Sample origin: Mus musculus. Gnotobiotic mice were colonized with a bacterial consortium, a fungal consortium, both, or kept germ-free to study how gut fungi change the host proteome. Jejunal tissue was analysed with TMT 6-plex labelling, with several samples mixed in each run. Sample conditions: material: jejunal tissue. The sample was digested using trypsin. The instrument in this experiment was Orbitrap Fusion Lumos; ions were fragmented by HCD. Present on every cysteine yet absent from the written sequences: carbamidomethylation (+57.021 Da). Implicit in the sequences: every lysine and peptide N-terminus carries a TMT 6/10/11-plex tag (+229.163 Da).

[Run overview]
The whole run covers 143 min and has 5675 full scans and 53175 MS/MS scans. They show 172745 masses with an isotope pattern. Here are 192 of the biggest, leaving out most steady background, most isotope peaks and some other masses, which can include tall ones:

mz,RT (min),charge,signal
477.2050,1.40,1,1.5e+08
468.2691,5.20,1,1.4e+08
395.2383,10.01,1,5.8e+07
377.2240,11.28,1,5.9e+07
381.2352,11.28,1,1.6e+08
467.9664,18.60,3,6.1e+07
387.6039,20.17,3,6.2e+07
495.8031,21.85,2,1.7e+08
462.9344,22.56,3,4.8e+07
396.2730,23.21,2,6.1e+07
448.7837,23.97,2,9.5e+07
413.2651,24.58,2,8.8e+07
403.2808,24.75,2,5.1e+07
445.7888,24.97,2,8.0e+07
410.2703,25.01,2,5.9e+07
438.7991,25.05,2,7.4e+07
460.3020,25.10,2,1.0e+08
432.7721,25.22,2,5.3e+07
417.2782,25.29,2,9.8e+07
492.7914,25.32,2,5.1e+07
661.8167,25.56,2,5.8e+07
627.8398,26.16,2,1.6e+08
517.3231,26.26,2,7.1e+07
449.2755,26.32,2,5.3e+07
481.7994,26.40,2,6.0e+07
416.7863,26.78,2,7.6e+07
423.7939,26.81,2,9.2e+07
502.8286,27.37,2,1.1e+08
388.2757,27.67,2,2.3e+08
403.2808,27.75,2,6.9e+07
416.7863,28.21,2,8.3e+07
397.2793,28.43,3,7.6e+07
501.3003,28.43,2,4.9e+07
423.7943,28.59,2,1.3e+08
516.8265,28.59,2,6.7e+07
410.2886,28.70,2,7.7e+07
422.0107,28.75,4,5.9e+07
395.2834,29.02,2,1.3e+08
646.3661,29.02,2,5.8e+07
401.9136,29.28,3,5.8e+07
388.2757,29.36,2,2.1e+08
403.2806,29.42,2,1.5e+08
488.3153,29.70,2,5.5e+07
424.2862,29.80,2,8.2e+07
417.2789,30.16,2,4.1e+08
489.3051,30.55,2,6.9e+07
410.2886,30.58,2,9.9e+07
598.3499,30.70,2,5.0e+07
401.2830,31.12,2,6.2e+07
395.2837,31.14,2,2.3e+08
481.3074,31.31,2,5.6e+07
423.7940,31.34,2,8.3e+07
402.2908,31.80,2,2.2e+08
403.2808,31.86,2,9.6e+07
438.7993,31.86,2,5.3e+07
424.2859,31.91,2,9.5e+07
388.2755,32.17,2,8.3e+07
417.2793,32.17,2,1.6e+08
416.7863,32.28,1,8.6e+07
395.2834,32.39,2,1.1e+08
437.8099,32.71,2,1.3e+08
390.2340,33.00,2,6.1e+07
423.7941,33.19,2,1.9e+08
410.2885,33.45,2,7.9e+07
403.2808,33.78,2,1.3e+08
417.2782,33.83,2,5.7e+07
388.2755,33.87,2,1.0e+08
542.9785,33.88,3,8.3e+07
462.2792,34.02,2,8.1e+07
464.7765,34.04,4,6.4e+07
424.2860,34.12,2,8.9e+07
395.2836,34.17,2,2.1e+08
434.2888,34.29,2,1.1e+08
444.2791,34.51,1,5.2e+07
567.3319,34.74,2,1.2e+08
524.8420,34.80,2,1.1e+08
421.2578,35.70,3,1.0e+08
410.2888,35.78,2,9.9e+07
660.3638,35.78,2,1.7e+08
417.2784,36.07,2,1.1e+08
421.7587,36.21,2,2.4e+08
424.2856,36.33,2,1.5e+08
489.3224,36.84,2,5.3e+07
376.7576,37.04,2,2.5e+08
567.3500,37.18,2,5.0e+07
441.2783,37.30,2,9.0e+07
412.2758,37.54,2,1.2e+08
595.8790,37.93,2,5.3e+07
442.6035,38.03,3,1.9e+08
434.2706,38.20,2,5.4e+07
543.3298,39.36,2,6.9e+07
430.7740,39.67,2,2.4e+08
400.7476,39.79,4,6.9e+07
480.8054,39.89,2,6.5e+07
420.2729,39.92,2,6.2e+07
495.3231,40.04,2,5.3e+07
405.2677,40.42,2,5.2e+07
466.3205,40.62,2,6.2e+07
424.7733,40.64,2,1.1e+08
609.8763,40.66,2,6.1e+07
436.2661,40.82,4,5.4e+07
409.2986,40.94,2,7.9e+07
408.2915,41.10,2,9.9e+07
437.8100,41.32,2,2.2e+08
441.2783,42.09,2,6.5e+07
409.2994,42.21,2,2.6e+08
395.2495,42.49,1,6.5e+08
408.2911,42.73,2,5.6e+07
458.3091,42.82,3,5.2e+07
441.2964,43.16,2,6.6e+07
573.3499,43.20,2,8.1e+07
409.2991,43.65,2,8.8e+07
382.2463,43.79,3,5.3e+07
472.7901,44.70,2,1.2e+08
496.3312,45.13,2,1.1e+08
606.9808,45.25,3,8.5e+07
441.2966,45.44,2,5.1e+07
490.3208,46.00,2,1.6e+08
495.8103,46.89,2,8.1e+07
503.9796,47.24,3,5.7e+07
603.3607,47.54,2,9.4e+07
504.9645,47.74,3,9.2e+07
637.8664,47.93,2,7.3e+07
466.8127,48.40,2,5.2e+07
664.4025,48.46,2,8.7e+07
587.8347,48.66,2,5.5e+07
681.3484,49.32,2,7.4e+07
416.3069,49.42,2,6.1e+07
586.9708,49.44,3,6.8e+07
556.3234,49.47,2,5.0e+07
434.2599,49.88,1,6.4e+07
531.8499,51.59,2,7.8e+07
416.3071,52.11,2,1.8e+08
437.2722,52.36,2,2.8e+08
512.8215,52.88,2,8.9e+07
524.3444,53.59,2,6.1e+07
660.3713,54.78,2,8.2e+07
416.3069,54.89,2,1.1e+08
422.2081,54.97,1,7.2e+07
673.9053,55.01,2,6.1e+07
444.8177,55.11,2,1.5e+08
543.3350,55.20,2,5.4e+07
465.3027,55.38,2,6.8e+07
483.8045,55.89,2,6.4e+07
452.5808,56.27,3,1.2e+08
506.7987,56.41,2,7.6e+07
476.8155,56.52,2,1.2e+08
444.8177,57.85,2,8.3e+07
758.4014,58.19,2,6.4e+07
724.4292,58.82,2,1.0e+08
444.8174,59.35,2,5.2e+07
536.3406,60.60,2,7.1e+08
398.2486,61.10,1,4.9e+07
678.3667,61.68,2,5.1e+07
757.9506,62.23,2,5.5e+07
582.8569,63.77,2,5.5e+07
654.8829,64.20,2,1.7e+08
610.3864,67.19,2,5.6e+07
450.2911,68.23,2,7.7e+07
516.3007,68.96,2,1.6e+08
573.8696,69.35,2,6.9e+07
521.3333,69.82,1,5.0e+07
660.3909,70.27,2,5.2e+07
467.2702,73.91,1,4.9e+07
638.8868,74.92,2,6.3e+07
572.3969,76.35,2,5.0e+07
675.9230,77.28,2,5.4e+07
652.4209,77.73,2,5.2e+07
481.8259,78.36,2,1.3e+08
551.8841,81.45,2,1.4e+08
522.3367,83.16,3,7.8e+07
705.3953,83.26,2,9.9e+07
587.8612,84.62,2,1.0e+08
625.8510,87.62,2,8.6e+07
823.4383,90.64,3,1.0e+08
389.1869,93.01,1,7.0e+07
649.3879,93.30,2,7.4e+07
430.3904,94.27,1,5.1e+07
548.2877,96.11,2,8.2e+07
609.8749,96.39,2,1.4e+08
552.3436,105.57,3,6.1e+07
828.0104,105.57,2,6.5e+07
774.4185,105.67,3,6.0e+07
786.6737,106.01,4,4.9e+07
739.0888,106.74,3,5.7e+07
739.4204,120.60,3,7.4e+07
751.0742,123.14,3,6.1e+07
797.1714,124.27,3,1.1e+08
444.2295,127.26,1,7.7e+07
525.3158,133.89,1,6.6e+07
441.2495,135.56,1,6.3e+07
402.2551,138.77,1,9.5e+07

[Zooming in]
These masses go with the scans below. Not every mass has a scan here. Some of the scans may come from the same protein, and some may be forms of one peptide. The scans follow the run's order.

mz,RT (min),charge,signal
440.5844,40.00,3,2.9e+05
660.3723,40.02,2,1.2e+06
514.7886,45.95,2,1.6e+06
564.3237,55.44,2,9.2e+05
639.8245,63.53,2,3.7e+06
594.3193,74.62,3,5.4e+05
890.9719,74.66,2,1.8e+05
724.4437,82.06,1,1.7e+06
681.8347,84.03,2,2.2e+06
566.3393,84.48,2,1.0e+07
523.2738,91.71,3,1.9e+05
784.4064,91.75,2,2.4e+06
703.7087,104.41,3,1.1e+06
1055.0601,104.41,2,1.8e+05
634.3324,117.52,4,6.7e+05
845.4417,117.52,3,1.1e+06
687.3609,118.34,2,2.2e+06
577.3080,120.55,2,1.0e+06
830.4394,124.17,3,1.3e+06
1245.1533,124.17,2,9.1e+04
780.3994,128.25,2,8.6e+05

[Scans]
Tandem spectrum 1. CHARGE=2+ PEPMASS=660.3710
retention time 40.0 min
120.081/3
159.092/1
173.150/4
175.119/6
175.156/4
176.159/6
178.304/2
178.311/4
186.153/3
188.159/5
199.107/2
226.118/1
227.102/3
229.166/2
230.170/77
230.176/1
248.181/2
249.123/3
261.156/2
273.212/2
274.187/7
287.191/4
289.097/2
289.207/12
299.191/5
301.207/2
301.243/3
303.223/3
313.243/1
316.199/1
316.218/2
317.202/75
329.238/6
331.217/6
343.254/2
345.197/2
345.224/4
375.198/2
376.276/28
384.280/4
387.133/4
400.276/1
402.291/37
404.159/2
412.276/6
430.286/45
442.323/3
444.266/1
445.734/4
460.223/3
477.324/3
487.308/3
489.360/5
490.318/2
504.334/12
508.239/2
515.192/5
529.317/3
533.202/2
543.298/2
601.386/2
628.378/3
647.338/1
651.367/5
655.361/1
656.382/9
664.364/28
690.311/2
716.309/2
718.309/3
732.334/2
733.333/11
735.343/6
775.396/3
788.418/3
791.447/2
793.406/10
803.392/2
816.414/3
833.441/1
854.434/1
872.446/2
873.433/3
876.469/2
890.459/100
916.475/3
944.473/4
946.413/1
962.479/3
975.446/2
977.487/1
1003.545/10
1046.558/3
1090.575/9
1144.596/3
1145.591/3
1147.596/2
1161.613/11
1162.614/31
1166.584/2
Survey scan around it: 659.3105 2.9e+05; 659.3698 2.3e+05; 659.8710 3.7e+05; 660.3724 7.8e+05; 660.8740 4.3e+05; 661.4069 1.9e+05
Candidates:
1) SIPECQK 0.99
Protein: Citrate synthase, mitochondrial (Cs, Q9CZU6)
Matched peaks:
PE-CO internal	199.11
PE internal	227.10
whole tag	230.17
CQ internal	289.10
a_1	289.21
b_1	317.20
y_1	376.28
PEC internal	387.13
a_2	402.29
b_2-H2O	412.28
b_2	430.29
y_5++	445.73
y_2-NH3	487.31
y_2	504.33
PECQ internal	515.19
y_3-NH3	647.34
prec-H2O++	651.37
b_4	656.38
y_3	664.36
y_4-H2O	775.40
a_5	788.42
y_4	793.41
b_5	816.41
y_5-H2O	872.45
y_5-NH3	873.43
y_5	890.46
a_6	916.48
b_6	944.47
y_6	1003.55

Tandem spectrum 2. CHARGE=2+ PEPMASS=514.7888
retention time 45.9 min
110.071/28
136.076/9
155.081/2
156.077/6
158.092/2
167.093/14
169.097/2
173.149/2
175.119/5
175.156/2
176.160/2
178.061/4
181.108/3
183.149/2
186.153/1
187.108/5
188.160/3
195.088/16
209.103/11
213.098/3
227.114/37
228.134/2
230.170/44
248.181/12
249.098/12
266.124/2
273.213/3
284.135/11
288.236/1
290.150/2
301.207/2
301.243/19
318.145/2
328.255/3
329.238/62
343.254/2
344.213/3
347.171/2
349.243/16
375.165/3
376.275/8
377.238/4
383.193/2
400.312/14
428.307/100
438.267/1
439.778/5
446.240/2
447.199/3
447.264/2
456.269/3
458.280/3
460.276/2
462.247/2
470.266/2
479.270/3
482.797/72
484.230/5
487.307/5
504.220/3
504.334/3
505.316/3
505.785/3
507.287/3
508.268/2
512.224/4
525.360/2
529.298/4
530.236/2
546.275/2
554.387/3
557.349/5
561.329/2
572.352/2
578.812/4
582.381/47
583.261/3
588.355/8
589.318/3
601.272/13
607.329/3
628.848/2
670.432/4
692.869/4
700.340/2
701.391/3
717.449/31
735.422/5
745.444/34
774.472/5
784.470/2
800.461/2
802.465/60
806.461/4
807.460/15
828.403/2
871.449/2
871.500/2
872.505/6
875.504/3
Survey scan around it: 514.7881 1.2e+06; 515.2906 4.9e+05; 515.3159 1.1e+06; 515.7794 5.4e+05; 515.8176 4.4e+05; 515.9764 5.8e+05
Candidates:
1) VVPGYGHA 0.99
Protein: Citrate synthase, mitochondrial (Cs, Q9CZU6)
Matched peaks:
imm H	110.07
imm Y	136.08
PG internal	155.08
GH-CO internal	167.09
GH internal	195.09
y_2-H2O	209.10
y_2	227.11
whole tag	230.17
y_3-H2O	266.12
y_3	284.14
a_1	301.24
PGY internal	318.15
b_1	329.24
PGYG internal	375.17
a_2	400.31
b_2	428.31
y_4	447.20
b_7++	470.27
y_5	504.22
prec-H2O++	505.79
PGYGH internal	512.22
b_3	525.36
a_4	554.39
b_4	582.38
y_6	601.27
y_7	700.34
a_5	717.45
b_5	745.44
a_6	774.47
b_6	802.47

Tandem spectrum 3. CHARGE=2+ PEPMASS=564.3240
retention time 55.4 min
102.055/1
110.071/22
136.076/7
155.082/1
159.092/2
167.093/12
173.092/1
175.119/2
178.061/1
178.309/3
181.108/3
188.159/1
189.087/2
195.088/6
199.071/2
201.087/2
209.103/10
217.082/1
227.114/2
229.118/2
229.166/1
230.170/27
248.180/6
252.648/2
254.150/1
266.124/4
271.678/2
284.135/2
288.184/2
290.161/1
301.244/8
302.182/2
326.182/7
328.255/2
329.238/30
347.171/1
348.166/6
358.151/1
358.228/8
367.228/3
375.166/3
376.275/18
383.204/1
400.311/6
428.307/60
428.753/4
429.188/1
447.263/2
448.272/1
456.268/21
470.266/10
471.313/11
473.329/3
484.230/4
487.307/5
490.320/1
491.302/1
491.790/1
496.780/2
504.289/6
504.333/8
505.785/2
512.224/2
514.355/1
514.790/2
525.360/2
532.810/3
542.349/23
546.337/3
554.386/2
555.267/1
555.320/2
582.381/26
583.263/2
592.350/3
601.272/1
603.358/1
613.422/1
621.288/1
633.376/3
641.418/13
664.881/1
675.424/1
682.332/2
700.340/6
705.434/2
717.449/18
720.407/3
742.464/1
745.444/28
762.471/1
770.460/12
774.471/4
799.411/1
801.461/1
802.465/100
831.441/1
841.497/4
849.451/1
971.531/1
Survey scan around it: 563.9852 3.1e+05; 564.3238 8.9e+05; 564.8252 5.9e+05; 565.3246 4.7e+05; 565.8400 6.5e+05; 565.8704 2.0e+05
Against scan 2, the neutral mass is about 99.07 Da heavier. The peaks in common include scan 2's b_1, b_2, b_3, b_4, b_5, b_6 and b_7++. Moved by the same mass: that scan's y_2 to 326.18 (y_3 here), y_3 to 383.20 (y_4 here), y_6 to 700.34 (y_7 here), y_7 to 799.41 (y_8 here).
Candidates:
1) VVPGYGHAV 0.99
Protein: Citrate synthase, mitochondrial (Cs, Q9CZU6)
Matched peaks:
imm H	110.07
imm Y	136.08
PG internal	155.08
GH-CO internal	167.09
HA-CO internal	181.11
GH internal	195.09
HA internal	209.10
whole tag	230.17
VPG internal	254.15
GHA internal	266.12
a_1	301.24
y_3	326.18
b_1	329.24
YGH internal	358.15
PGYG internal	375.17
y_4	383.20
a_2	400.31
b_2	428.31
YGHA internal	429.19
b_7++	470.27
b_8-H2O++	496.78
b_8++	505.79
PGYGH internal	512.22
b_3	525.36
a_4	554.39
prec-H2O++	555.32
b_4	582.38
PGYGHA internal	583.26
y_7	700.34
a_5	717.45
b_5	745.44
a_6	774.47
y_8	799.41
b_6	802.47

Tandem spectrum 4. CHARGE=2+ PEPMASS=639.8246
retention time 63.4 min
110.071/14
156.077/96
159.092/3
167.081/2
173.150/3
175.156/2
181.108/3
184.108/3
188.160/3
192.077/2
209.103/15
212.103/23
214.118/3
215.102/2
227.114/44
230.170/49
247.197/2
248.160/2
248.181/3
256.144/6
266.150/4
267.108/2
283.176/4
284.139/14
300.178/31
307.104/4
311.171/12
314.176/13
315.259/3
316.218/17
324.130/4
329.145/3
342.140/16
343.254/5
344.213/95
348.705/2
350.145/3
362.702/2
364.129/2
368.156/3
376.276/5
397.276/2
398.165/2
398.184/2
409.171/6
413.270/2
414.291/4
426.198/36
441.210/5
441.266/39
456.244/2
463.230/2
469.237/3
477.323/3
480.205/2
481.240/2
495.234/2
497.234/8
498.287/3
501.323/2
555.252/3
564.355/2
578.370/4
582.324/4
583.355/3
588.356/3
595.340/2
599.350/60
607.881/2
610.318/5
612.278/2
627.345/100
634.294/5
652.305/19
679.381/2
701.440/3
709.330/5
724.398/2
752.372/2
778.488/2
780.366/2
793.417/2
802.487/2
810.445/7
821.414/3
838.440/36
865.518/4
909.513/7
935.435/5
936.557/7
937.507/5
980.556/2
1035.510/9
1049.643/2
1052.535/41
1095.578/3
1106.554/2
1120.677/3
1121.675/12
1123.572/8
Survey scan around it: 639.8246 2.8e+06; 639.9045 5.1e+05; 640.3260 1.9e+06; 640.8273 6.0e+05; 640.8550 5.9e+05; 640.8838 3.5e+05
Candidates:
1) NPWPNVDAH 0.99
Protein: Citrate synthase, mitochondrial (Cs, Q9CZU6)
Matched peaks:
imm H	110.07
y_1	156.08
imm W	159.09
y_2-H2O	209.10
y_4-H2O++	212.10
NV internal	214.12
VD internal	215.10
y_2	227.11
whole tag	230.17
PW-CO internal	256.14
PW internal	284.14
PNV internal	311.17
a_1	316.22
y_3-H2O	324.13
NVD internal	329.15
y_3	342.14
b_1	344.21
WPN internal	398.18
a_2	413.27
PNVD internal	426.20
y_4	441.21
b_2	441.27
PWPN internal	495.23
PNVDA internal	497.23
y_5	555.25
a_3	599.35
b_3-NH3	610.32
b_3	627.35
y_6-H2O	634.29
y_6	652.31
PWPNVD internal	709.33
b_4	724.40
a_5	810.45
b_5-NH3	821.41
b_5	838.44
a_6	909.51
y_8	935.44
b_6	937.51
b_7-NH3	1035.51
b_7	1052.54
a_8	1095.58
b_8-NH3	1106.55
b_8	1123.57

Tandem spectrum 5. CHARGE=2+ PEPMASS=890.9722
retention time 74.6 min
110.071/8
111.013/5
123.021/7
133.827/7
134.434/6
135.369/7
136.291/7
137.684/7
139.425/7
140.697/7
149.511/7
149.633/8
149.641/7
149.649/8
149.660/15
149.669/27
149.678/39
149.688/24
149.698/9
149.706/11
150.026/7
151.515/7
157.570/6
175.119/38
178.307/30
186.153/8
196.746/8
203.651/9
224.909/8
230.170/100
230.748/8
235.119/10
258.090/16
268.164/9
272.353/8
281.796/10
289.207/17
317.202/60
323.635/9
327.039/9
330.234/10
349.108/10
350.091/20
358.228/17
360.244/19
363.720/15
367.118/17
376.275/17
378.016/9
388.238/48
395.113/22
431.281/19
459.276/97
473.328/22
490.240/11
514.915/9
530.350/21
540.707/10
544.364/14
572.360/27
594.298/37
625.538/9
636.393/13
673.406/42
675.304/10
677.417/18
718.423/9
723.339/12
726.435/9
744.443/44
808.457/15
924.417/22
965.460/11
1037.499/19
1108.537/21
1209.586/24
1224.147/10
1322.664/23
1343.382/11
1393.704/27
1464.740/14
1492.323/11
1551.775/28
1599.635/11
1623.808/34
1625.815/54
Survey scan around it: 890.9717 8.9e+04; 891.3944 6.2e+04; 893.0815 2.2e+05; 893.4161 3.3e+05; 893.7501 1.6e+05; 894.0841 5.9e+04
Candidates:
1) SAAITALNSESNFAR 0.99
Protein: Citrate synthase, mitochondrial (Cs, Q9CZU6)
Matched peaks:
y_1	175.12
whole tag	230.17
a_1	289.21
b_1	317.20
a_2	360.24
b_2	388.24
a_3	431.28
b_3	459.28
y_4-NH3	490.24
a_4	544.36
b_4	572.36
y_5	594.30
b_5	673.41
y_6	723.34
b_6-H2O	726.44
b_6	744.44
y_8	924.42
y_9	1037.50
y_10	1108.54
y_11	1209.59
y_12	1322.66
y_13	1393.70
y_14	1464.74

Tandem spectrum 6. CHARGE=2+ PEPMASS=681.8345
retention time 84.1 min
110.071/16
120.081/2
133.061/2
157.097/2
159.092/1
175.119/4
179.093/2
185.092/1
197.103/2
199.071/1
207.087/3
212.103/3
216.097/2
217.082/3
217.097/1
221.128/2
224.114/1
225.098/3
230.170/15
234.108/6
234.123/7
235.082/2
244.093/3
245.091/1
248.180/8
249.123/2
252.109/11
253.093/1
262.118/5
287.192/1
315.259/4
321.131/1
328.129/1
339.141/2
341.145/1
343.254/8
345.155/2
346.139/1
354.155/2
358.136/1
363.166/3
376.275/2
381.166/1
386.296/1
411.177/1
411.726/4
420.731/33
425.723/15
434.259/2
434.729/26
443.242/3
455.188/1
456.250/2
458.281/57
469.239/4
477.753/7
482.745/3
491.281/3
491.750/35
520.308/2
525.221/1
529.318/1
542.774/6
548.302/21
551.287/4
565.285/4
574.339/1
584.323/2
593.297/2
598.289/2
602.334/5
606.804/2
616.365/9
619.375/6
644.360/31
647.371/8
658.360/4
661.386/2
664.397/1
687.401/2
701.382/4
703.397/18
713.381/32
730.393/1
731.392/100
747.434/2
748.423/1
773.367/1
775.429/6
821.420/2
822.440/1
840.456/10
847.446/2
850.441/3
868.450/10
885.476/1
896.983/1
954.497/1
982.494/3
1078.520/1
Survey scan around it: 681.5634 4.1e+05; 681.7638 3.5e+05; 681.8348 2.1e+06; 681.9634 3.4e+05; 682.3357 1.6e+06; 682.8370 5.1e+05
Candidates:
1) LDWSHNFTN 0.99
Protein: Citrate synthase, mitochondrial (Cs, Q9CZU6)
Matched peaks:
imm H	110.07
imm F	120.08
y_1	133.06
imm W	159.09
SH-CO internal	197.10
SH-H2O internal	207.09
y_2-H2O	216.10
y_2-NH3	217.08
FT-CO internal	221.13
HN-CO internal	224.11
SH internal	225.10
whole tag	230.17
y_2	234.11
NF-CO internal	234.12
FT internal	249.12
HN internal	252.11
NF internal	262.12
a_1	315.26
SHN-H2O internal	321.13
SHN internal	339.14
b_1	343.25
y_3-H2O	363.17
WSH internal	411.18
b_5-H2O++	425.72
b_5++	434.73
b_2	458.28
b_6-H2O++	482.75
b_6++	491.75
WSHN internal	525.22
b_7++	565.29
b_8-H2O++	606.80
a_3	616.37
b_3	644.36
a_4	703.40
b_4-H2O	713.38
b_4	731.39
a_5	840.46
b_5-H2O	850.44
b_5	868.45
a_6	954.50
b_6	982.49

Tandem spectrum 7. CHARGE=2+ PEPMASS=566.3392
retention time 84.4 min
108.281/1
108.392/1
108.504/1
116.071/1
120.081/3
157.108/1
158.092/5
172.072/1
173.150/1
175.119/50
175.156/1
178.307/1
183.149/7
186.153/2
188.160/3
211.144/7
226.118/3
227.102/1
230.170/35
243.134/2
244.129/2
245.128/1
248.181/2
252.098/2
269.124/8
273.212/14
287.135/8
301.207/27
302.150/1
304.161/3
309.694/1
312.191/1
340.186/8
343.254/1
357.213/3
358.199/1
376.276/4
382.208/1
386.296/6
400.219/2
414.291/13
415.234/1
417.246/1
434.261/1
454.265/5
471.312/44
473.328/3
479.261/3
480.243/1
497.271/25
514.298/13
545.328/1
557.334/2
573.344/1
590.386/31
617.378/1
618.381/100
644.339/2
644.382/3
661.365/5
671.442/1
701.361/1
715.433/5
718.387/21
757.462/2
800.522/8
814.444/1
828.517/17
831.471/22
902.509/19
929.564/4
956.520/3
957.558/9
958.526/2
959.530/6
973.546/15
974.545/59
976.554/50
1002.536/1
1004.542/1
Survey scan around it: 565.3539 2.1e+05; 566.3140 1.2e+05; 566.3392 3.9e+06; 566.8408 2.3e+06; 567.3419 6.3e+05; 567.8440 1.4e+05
Candidates:
1) ALGFPLER 0.99
Protein: Citrate synthase, mitochondrial (Cs, Q9CZU6)
Matched peaks:
imm F	120.08
y_1-H2O	157.11
y_1-NH3	158.09
y_1	175.12
PL-CO internal	183.15
PL internal	211.14
whole tag	230.17
LE internal	243.13
FP internal	245.13
a_1	273.21
y_2-NH3	287.14
b_1	301.21
GFP internal	302.15
y_2	304.16
PLE internal	340.19
a_2	386.30
y_3-NH3	400.22
b_2	414.29
LGFP internal	415.23
y_3	417.25
b_3	471.31
y_4-NH3	497.27
y_4	514.30
prec-H2O++	557.33
a_4	590.39
b_4	618.38
y_5-NH3	644.34
y_5	661.37
y_6-NH3	701.36
b_5	715.43
y_6	718.39
a_6	800.52
y_7-NH3	814.44
b_6	828.52
y_7	831.47
a_7	929.56
b_7	957.56

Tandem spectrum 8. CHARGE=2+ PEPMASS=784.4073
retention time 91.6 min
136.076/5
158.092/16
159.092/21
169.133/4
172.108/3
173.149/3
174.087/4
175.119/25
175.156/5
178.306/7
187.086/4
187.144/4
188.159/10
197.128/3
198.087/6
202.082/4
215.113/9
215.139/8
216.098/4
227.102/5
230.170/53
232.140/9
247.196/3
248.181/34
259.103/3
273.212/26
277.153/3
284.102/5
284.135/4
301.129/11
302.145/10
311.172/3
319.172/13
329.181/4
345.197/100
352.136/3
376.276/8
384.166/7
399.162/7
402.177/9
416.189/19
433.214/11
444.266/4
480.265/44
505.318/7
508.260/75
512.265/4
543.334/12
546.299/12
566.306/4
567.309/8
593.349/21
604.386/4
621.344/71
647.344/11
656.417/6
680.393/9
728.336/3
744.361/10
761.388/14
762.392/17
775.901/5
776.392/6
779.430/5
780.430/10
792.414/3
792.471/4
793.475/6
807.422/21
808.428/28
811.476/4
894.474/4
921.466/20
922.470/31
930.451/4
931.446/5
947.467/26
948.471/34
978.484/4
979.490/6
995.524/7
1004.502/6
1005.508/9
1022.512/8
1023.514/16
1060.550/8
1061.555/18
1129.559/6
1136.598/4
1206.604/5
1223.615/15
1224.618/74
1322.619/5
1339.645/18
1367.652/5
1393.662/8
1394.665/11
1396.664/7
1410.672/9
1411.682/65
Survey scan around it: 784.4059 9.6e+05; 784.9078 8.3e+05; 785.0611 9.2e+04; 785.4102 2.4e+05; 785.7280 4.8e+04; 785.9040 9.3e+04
Candidates:
1) DYIWNTLNSGR 0.99
Protein: Citrate synthase, mitochondrial (Cs, Q9CZU6)
Matched peaks:
imm Y	136.08
y_1-NH3	158.09
imm W	159.09
NS-CO internal	174.09
y_1	175.12
TL-CO internal	187.14
TL-H2O internal	197.13
NT-H2O internal	198.09
NS internal	202.08
y_2-NH3	215.11
TL internal	215.14
NT internal	216.10
whole tag	230.17
y_2	232.14
NSG internal	259.10
YI internal	277.15
WN internal	301.13
y_3-NH3	302.15
NTL-H2O internal	311.17
y_3	319.17
NTL internal	329.18
b_1	345.20
WNT-H2O internal	384.17
WNT internal	402.18
y_4-NH3	416.19
y_4	433.21
a_2	480.27
b_2	508.26
y_5	546.30
a_3	593.35
b_3	621.34
y_6	647.34
y_7-NH3	744.36
y_7	761.39
a_4	779.43
b_4	807.42
b_5	921.47
y_8	947.47
b_6-H2O	1004.50
b_6	1022.51
y_9	1060.55
y_10	1223.62

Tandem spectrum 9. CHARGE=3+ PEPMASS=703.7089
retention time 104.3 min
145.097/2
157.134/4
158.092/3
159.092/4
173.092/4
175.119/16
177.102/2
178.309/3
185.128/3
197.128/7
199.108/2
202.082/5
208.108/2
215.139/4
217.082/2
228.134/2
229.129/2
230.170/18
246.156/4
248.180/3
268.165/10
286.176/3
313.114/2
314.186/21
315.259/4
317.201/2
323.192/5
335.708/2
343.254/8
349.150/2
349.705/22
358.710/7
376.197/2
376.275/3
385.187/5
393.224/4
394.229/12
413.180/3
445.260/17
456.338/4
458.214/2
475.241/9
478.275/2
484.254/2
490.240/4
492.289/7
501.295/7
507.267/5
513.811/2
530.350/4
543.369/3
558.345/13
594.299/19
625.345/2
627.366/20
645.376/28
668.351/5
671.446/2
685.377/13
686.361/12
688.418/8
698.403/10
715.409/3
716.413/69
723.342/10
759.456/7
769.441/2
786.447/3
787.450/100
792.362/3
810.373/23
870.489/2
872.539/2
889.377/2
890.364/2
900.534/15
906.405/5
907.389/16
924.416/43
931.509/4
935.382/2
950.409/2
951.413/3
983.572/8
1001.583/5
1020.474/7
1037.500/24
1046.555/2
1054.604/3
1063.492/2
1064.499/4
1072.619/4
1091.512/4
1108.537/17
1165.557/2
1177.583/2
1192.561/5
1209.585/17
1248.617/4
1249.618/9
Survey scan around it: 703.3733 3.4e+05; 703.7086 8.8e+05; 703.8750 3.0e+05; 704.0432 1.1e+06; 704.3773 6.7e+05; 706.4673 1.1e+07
Relative to scan 5, the neutral mass is about 328.18 Da heavier. The peaks in common include scan 5's b_1, y_1, y_5, y_6, y_8, y_9, y_10 and y_11. Shifted by that mass: that scan's b_2 to 716.41 (b_5 here), b_3 to 787.45 (b_6 here), b_4 to 900.53 (b_7 here), b_5 to 1001.58 (b_8 here), b_6 to 1072.62 (b_9 here).
Candidates:
1) SQLSAAITALNSESNFAR 0.99
Protein: Citrate synthase, mitochondrial (Cs, Q9CZU6)
Matched peaks:
TA-CO internal	145.10
AI-CO internal	157.13
y_1-NH3	158.09
TA internal	173.09
y_1	175.12
AI internal	185.13
IT-H2O internal	197.13
NS internal	202.08
IT internal	215.14
SE internal	217.08
LN internal	228.13
y_2-NH3	229.13
whole tag	230.17
y_2	246.16
AIT-H2O internal	268.17
AIT internal	286.18
b_1	317.20
SNF internal	349.15
y_3-NH3	376.20
y_3	393.22
b_2	445.26
y_4-NH3	490.24
y_4	507.27
a_3	530.35
b_3	558.35
y_5	594.30
b_4-H2O	627.37
b_4	645.38
a_5	688.42
b_5-H2O	698.40
b_5	716.41
y_6	723.34
a_6	759.46
b_6-H2O	769.44
b_6	787.45
y_7-H2O	792.36
y_7	810.37
a_7	872.54
b_7	900.53
y_8-H2O	906.41
y_8-NH3	907.39
y_8	924.42
b_8-H2O	983.57
b_8	1001.58
y_9-NH3	1020.47
y_9	1037.50
b_9-H2O	1054.60
b_9	1072.62
y_10-NH3	1091.51
y_10	1108.54
y_11-NH3	1192.56
y_11	1209.59

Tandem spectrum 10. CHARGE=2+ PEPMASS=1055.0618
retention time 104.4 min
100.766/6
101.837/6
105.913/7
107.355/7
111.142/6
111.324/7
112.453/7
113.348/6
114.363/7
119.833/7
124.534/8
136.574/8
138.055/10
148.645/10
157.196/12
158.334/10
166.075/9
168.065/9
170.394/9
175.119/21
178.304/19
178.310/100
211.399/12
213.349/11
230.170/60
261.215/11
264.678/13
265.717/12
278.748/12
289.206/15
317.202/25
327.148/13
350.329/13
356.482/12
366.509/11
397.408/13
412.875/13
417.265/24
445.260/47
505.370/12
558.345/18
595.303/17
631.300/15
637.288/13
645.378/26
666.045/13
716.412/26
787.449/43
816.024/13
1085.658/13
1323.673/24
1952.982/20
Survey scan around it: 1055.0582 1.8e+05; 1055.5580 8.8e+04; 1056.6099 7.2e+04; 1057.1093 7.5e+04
Same neutral mass as scan 9, at another charge and at about the same time. Shared peaks include scan 9's b_1, b_2, b_3, b_4, b_5, b_6 and y_1.
Candidates:
1) SQLSAAITALNSESNFAR 0.85
Protein: Citrate synthase, mitochondrial (Cs, Q9CZU6)
Matched peaks:
y_1	175.12
whole tag	230.17
a_1	289.21
b_1	317.20
a_2	417.27
b_2	445.26
b_3	558.35
b_4	645.38
b_5	716.41
b_6	787.45

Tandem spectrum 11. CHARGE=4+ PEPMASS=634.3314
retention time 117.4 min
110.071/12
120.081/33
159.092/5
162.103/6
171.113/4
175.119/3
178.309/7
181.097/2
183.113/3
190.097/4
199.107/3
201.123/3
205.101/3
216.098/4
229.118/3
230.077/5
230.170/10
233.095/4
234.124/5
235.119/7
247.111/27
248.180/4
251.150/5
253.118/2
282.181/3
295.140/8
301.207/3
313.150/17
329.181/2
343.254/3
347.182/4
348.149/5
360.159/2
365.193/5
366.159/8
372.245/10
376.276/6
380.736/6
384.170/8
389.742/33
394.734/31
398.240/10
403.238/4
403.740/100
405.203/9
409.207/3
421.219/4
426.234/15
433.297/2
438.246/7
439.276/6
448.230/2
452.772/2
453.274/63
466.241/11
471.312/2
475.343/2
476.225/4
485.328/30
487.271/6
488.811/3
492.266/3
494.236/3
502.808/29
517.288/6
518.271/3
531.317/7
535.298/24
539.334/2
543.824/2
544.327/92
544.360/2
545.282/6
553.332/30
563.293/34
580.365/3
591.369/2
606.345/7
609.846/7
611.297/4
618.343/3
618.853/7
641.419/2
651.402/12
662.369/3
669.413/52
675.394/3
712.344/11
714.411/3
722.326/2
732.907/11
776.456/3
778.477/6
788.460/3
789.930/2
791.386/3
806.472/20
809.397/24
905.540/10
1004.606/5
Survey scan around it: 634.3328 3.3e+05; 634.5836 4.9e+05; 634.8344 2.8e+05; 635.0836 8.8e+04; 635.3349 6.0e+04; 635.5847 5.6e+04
Candidates:
1) AALPSHVVTMLDNFPTNLHPM 0.99
Protein: Citrate synthase, mitochondrial (Cs, Q9CZU6)
Matched peaks:
imm H	110.07
imm F	120.08
PT-CO internal	171.11
PT-H2O internal	181.10
VT-H2O internal	183.11
PT internal	199.11
VT internal	201.12
TM-CO internal	205.10
TN internal	216.10
LD internal	229.12
DN internal	230.08
whole tag	230.17
TM internal	233.10
HP internal	235.12
y_2	247.11
LH internal	251.15
ALP internal	282.18
PTN-H2O internal	295.14
b_1	301.21
PTN internal	313.15
TNL internal	329.18
MLD internal	360.16
NLH internal	365.19
y_3-H2O	366.16
b_2	372.25
y_3	384.17
b_6-H2O++	394.73
b_6++	403.74
y_7++	405.20
PSHV internal	421.22
PTNL internal	426.23
b_7++	453.27
TNLH internal	466.24
b_3	485.33
b_8++	502.81
b_9-H2O++	544.33
b_9++	553.33
PTNLH internal	563.29
b_10-H2O++	609.85
y_5	611.30
b_10++	618.85
a_5	641.42
b_5-H2O	651.40
b_5	669.41
b_11++	675.39
y_6	712.34
b_12++	732.91
a_6	778.48
b_6-H2O	788.46
b_13++	789.93
y_7-H2O	791.39
b_6	806.47
y_7	809.40
b_7	905.54
b_8	1004.61

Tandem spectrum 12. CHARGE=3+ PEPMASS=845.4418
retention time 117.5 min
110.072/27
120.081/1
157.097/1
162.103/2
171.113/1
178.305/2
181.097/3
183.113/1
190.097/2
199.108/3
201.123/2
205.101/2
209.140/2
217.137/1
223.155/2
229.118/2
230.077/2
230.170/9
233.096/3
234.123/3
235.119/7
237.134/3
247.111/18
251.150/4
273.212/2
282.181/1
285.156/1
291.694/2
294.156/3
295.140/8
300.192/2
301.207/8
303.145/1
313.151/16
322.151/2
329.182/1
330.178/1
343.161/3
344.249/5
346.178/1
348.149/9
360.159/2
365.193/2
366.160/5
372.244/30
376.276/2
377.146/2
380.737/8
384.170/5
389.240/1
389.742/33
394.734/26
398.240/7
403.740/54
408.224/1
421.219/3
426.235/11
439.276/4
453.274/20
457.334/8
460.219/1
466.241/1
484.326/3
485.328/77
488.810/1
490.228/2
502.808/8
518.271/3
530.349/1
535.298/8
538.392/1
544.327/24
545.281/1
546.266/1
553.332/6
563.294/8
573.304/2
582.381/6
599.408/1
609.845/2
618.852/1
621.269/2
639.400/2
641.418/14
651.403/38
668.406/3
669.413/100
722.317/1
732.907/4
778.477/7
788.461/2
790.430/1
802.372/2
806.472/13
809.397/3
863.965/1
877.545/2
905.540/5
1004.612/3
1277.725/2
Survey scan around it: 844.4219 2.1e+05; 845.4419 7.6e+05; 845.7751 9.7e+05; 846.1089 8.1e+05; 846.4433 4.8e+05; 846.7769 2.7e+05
The same neutral mass as scan 11, at another charge and at about the same time. Recurring here: that scan's b_8, b_8++, b_9++, b_10++, b_12++, y_2, y_3 and y_7.
Candidates:
1) AALPSHVVTMLDNFPTNLHPM 0.99
Protein: Citrate synthase, mitochondrial (Cs, Q9CZU6)
Matched peaks:
imm H	110.07
imm F	120.08
PT-CO internal	171.11
PT-H2O internal	181.10
VT-H2O internal	183.11
PT internal	199.11
VT internal	201.12
TM-CO internal	205.10
HV-CO internal	209.14
LH-CO internal	223.16
LD internal	229.12
DN internal	230.08
whole tag	230.17
TM internal	233.10
HP internal	235.12
HV internal	237.13
y_2	247.11
LH internal	251.15
a_1	273.21
ALP internal	282.18
PTN-H2O internal	295.14
VVT internal	300.19
b_1	301.21
PTN internal	313.15
PSH internal	322.15
TNL internal	329.18
LDN internal	343.16
a_2	344.25
TML internal	346.18
MLD internal	360.16
NLH internal	365.19
y_3-H2O	366.16
b_2	372.24
DNF internal	377.15
y_3	384.17
b_6-H2O++	394.73
b_6++	403.74
PSHV internal	421.22
PTNL internal	426.24
b_7++	453.27
a_3	457.33
NFPT internal	460.22
TNLH internal	466.24
b_3	485.33
LDNF internal	490.23
b_8++	502.81
b_9-H2O++	544.33
b_9++	553.33
PTNLH internal	563.29
b_4	582.38
b_10-H2O++	609.85
b_10++	618.85
a_5	641.42
b_5-H2O	651.40
b_5	669.41
b_12++	732.91
a_6	778.48
b_6-H2O	788.46
b_6	806.47
y_7	809.40
a_7	877.55
b_7	905.54
b_8	1004.61

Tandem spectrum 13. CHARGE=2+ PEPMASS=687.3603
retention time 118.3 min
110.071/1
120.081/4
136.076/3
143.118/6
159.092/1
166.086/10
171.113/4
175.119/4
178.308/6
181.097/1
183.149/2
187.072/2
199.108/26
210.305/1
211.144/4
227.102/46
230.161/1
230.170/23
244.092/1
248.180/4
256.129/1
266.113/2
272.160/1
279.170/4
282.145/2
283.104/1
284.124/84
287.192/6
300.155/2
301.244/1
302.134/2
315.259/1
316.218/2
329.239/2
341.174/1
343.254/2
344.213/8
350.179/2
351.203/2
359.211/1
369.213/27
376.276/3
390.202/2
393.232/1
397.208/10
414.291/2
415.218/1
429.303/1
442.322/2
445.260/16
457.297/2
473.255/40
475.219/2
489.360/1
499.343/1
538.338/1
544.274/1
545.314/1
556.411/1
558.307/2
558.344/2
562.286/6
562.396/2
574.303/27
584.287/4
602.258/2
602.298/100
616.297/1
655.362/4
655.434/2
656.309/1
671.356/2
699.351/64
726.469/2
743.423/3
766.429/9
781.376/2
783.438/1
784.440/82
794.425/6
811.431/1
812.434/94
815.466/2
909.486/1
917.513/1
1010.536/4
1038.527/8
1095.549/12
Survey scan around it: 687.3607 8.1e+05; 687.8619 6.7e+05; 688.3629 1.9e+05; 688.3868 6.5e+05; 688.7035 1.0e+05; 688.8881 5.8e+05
Candidates:
1) GGEEPLPEGLF 0.99
Protein: Citrate synthase, mitochondrial (Cs, Q9CZU6)
Matched peaks:
imm F	120.08
GL-CO internal	143.12
y_1	166.09
GL internal	171.11
PL-CO internal	183.15
GE internal	187.07
EP-CO internal	199.11
PL internal	211.14
EP internal	227.10
whole tag	230.17
PEG-H2O internal	266.11
y_2	279.17
EGL-H2O internal	282.15
PEG internal	284.12
b_1	287.19
EGL internal	300.16
a_2	316.22
b_2	344.21
LPEG internal	397.21
a_3	445.26
b_3	473.26
y_5-H2O	544.27
y_5	562.29
a_4	574.30
b_4-H2O	584.29
b_4	602.30
a_5	671.36
b_5	699.35
a_6	784.44
b_6-H2O	794.43
b_6	812.43
b_7	909.49
a_8	1010.54
b_8	1038.53
b_9	1095.55

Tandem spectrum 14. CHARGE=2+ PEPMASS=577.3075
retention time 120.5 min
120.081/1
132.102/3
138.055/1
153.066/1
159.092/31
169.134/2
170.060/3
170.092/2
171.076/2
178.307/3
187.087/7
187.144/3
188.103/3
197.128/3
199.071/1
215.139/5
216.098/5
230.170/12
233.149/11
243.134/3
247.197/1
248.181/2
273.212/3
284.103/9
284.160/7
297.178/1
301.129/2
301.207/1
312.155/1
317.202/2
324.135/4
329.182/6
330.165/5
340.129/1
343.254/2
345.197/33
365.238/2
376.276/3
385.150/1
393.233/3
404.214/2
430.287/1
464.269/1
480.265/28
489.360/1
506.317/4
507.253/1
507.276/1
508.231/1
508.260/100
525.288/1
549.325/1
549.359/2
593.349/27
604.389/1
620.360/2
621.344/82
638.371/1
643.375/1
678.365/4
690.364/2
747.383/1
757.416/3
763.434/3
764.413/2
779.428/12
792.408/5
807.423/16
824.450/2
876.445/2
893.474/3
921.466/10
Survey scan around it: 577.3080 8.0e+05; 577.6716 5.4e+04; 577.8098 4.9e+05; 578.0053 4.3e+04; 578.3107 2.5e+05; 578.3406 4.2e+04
Compared with scan 8, this peptide measures about 414.20 Da lighter. The peaks in common include scan 8's b_1, b_2, b_3, b_4 and b_5. Moved by the same mass: scan 8's y_5 to 132.10 (y_1 here), y_6 to 233.15 (y_2 here).
Candidates:
1) DYIWNTL 0.98
Protein: Citrate synthase, mitochondrial (Cs, Q9CZU6)
Matched peaks:
y_1	132.10
imm W	159.09
NT-CO internal	188.10
y_2-H2O	215.14
NT internal	216.10
whole tag	230.17
y_2	233.15
WN internal	301.13
a_1	317.20
y_3-H2O	329.18
y_3-NH3	330.17
b_1	345.20
a_2	480.27
b_2	508.26
a_3	593.35
b_3	621.34
a_4	779.43
b_4	807.42
a_5	893.47
b_5	921.47

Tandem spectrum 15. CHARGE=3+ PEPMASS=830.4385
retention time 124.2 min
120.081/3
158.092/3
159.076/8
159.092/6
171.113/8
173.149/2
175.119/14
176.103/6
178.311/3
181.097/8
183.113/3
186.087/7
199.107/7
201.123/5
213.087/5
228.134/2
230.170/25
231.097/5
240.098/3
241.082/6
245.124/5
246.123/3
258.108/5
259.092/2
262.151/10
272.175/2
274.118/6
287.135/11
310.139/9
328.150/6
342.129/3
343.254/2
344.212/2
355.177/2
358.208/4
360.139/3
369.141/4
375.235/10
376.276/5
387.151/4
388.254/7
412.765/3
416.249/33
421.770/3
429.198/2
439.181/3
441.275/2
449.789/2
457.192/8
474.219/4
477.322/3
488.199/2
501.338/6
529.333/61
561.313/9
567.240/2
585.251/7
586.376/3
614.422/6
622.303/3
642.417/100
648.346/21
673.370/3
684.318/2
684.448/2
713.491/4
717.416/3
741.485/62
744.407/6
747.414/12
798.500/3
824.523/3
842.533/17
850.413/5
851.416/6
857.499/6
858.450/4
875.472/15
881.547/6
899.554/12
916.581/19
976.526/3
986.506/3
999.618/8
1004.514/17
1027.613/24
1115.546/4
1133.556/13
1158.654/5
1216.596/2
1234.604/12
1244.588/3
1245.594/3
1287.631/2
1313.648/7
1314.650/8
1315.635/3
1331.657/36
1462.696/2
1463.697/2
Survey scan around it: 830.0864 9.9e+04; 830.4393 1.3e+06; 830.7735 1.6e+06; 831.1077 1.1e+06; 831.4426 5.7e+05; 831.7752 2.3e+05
Candidates:
1) WLLVTGQMPTEEQVSWLSR 0.99
Protein: Citrate synthase, mitochondrial (Cs, Q9CZU6)
Matched peaks:
y_1-NH3	158.09
TG internal	159.08
imm W	159.09
PT-CO internal	171.11
y_1	175.12
PT-H2O internal	181.10
VT-H2O internal	183.11
GQ internal	186.09
PT internal	199.11
VT internal	201.12
TE-H2O internal	213.09
QV internal	228.13
whole tag	230.17
TE internal	231.10
EQ-H2O internal	240.10
EE-H2O internal	241.08
y_2-NH3	245.12
SW-CO internal	246.12
EQ internal	258.11
EE internal	259.09
y_2	262.15
SW internal	274.12
TGQ internal	287.14
PTE-H2O internal	310.14
PTE internal	328.15
TEE-H2O internal	342.13
y_3-NH3	358.21
TEE internal	360.14
EEQ-H2O internal	369.14
y_3	375.24
EEQ internal	387.15
a_1	388.25
b_1	416.25
PTEE internal	457.19
TEEQ internal	488.20
a_2	501.34
b_2	529.33
y_4	561.31
PTEEQ internal	585.25
a_3	614.42
b_3	642.42
y_5	648.35
PTEEQV internal	684.32
a_4	713.49
b_4	741.49
y_6	747.41
b_5-H2O	824.52
b_5	842.53
y_7-NH3	858.45
y_7	875.47
b_6-H2O	881.55
b_6	899.55
y_8-H2O	986.51
a_7	999.62
y_8	1004.51
b_7	1027.61
y_9-H2O	1115.55
y_9	1133.56
b_8	1158.65
y_10-H2O	1216.60
y_10	1234.60
y_11-H2O	1313.65
y_11-H2O isotope	1314.65
y_11	1331.66
y_12	1462.70
y_12 isotope	1463.70

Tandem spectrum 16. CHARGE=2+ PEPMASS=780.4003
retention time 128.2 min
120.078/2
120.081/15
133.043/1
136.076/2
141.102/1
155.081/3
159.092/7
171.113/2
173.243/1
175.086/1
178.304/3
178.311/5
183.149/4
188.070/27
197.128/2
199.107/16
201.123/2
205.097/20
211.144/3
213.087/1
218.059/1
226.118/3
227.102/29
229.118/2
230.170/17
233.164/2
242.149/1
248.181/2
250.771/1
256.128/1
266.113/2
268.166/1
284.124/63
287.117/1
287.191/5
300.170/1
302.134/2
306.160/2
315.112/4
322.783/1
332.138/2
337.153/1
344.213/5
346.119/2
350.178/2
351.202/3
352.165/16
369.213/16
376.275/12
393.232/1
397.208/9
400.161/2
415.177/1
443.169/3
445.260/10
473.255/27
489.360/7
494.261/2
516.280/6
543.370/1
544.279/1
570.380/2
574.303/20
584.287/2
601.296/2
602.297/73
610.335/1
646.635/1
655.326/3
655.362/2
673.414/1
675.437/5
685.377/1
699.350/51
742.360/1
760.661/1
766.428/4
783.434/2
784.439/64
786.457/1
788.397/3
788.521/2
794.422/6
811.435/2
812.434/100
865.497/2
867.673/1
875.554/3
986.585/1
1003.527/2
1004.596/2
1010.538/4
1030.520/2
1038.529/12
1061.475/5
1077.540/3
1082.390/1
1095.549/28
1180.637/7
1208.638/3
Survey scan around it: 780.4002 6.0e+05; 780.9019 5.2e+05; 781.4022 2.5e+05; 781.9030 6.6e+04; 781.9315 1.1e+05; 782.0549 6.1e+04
Relative to scan 13, the neutral mass is about 186.08 Da heavier. The peaks in common include scan 13's b_1, b_2, b_3, b_4, b_5, b_6, b_8 and b_9. Shifted by that mass: that scan's y_1 to 352.17 (y_2 here).
Candidates:
1) GGEEPLPEGLFW 0.99
Protein: Citrate synthase, mitochondrial (Cs, Q9CZU6)
Matched peaks:
imm F	120.08
imm W	159.09
GL internal	171.11
PL-CO internal	183.15
EP-CO internal	199.11
y_1	205.10
PL internal	211.14
EP internal	227.10
whole tag	230.17
PEG-H2O internal	266.11
PEG internal	284.12
b_1	287.19
b_2	344.21
y_2	352.17
LPEG internal	397.21
a_3	445.26
b_3	473.26
PLPEG internal	494.26
PEGLF internal	544.28
a_4	574.30
b_4-H2O	584.29
b_4	602.30
b_5	699.35
a_6	784.44
b_6-H2O	794.42
b_6	812.43
a_8	1010.54
b_8	1038.53
b_9-H2O	1077.54
b_9	1095.55
a_10	1180.64
b_10	1208.64

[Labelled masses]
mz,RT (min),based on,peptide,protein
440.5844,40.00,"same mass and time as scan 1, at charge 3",SIPECQK,Cs
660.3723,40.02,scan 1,SIPECQK,Cs
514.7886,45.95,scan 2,VVPGYGHA,Cs
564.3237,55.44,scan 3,VVPGYGHAV,Cs
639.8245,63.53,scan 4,NPWPNVDAH,Cs
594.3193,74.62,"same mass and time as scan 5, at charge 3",SAAITALNSESNFAR,Cs
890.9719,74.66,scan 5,SAAITALNSESNFAR,Cs
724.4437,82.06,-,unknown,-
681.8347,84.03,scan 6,LDWSHNFTN,Cs
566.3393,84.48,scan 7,ALGFPLER,Cs
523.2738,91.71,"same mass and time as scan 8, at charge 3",DYIWNTLNSGR,Cs
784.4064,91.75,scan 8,DYIWNTLNSGR,Cs
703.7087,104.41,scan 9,SQLSAAITALNSESNFAR,Cs
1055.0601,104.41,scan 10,SQLSAAITALNSESNFAR,Cs
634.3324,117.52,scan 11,AALPSHVVTMLDNFPTNLHPM,Cs
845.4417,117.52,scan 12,AALPSHVVTMLDNFPTNLHPM,Cs
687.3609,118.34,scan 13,GGEEPLPEGLF,Cs
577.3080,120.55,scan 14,DYIWNTL,Cs
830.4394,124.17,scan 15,WLLVTGQMPTEEQVSWLSR,Cs
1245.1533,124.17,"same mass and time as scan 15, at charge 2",WLLVTGQMPTEEQVSWLSR,Cs
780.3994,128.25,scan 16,GGEEPLPEGLFW,Cs

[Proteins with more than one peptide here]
- Scans 1, 2, 3, 4, 5, 6, 7, 8, 9, 10, 11, 12, 13, 14, 15 and 16: 14 peptides of Citrate synthase, mitochondrial (Cs, Q9CZU6). These scans cover residues 97-103, 110-139, 145-183, 234-242, 330-349, 396-404 and 441-448 of its 464 residues.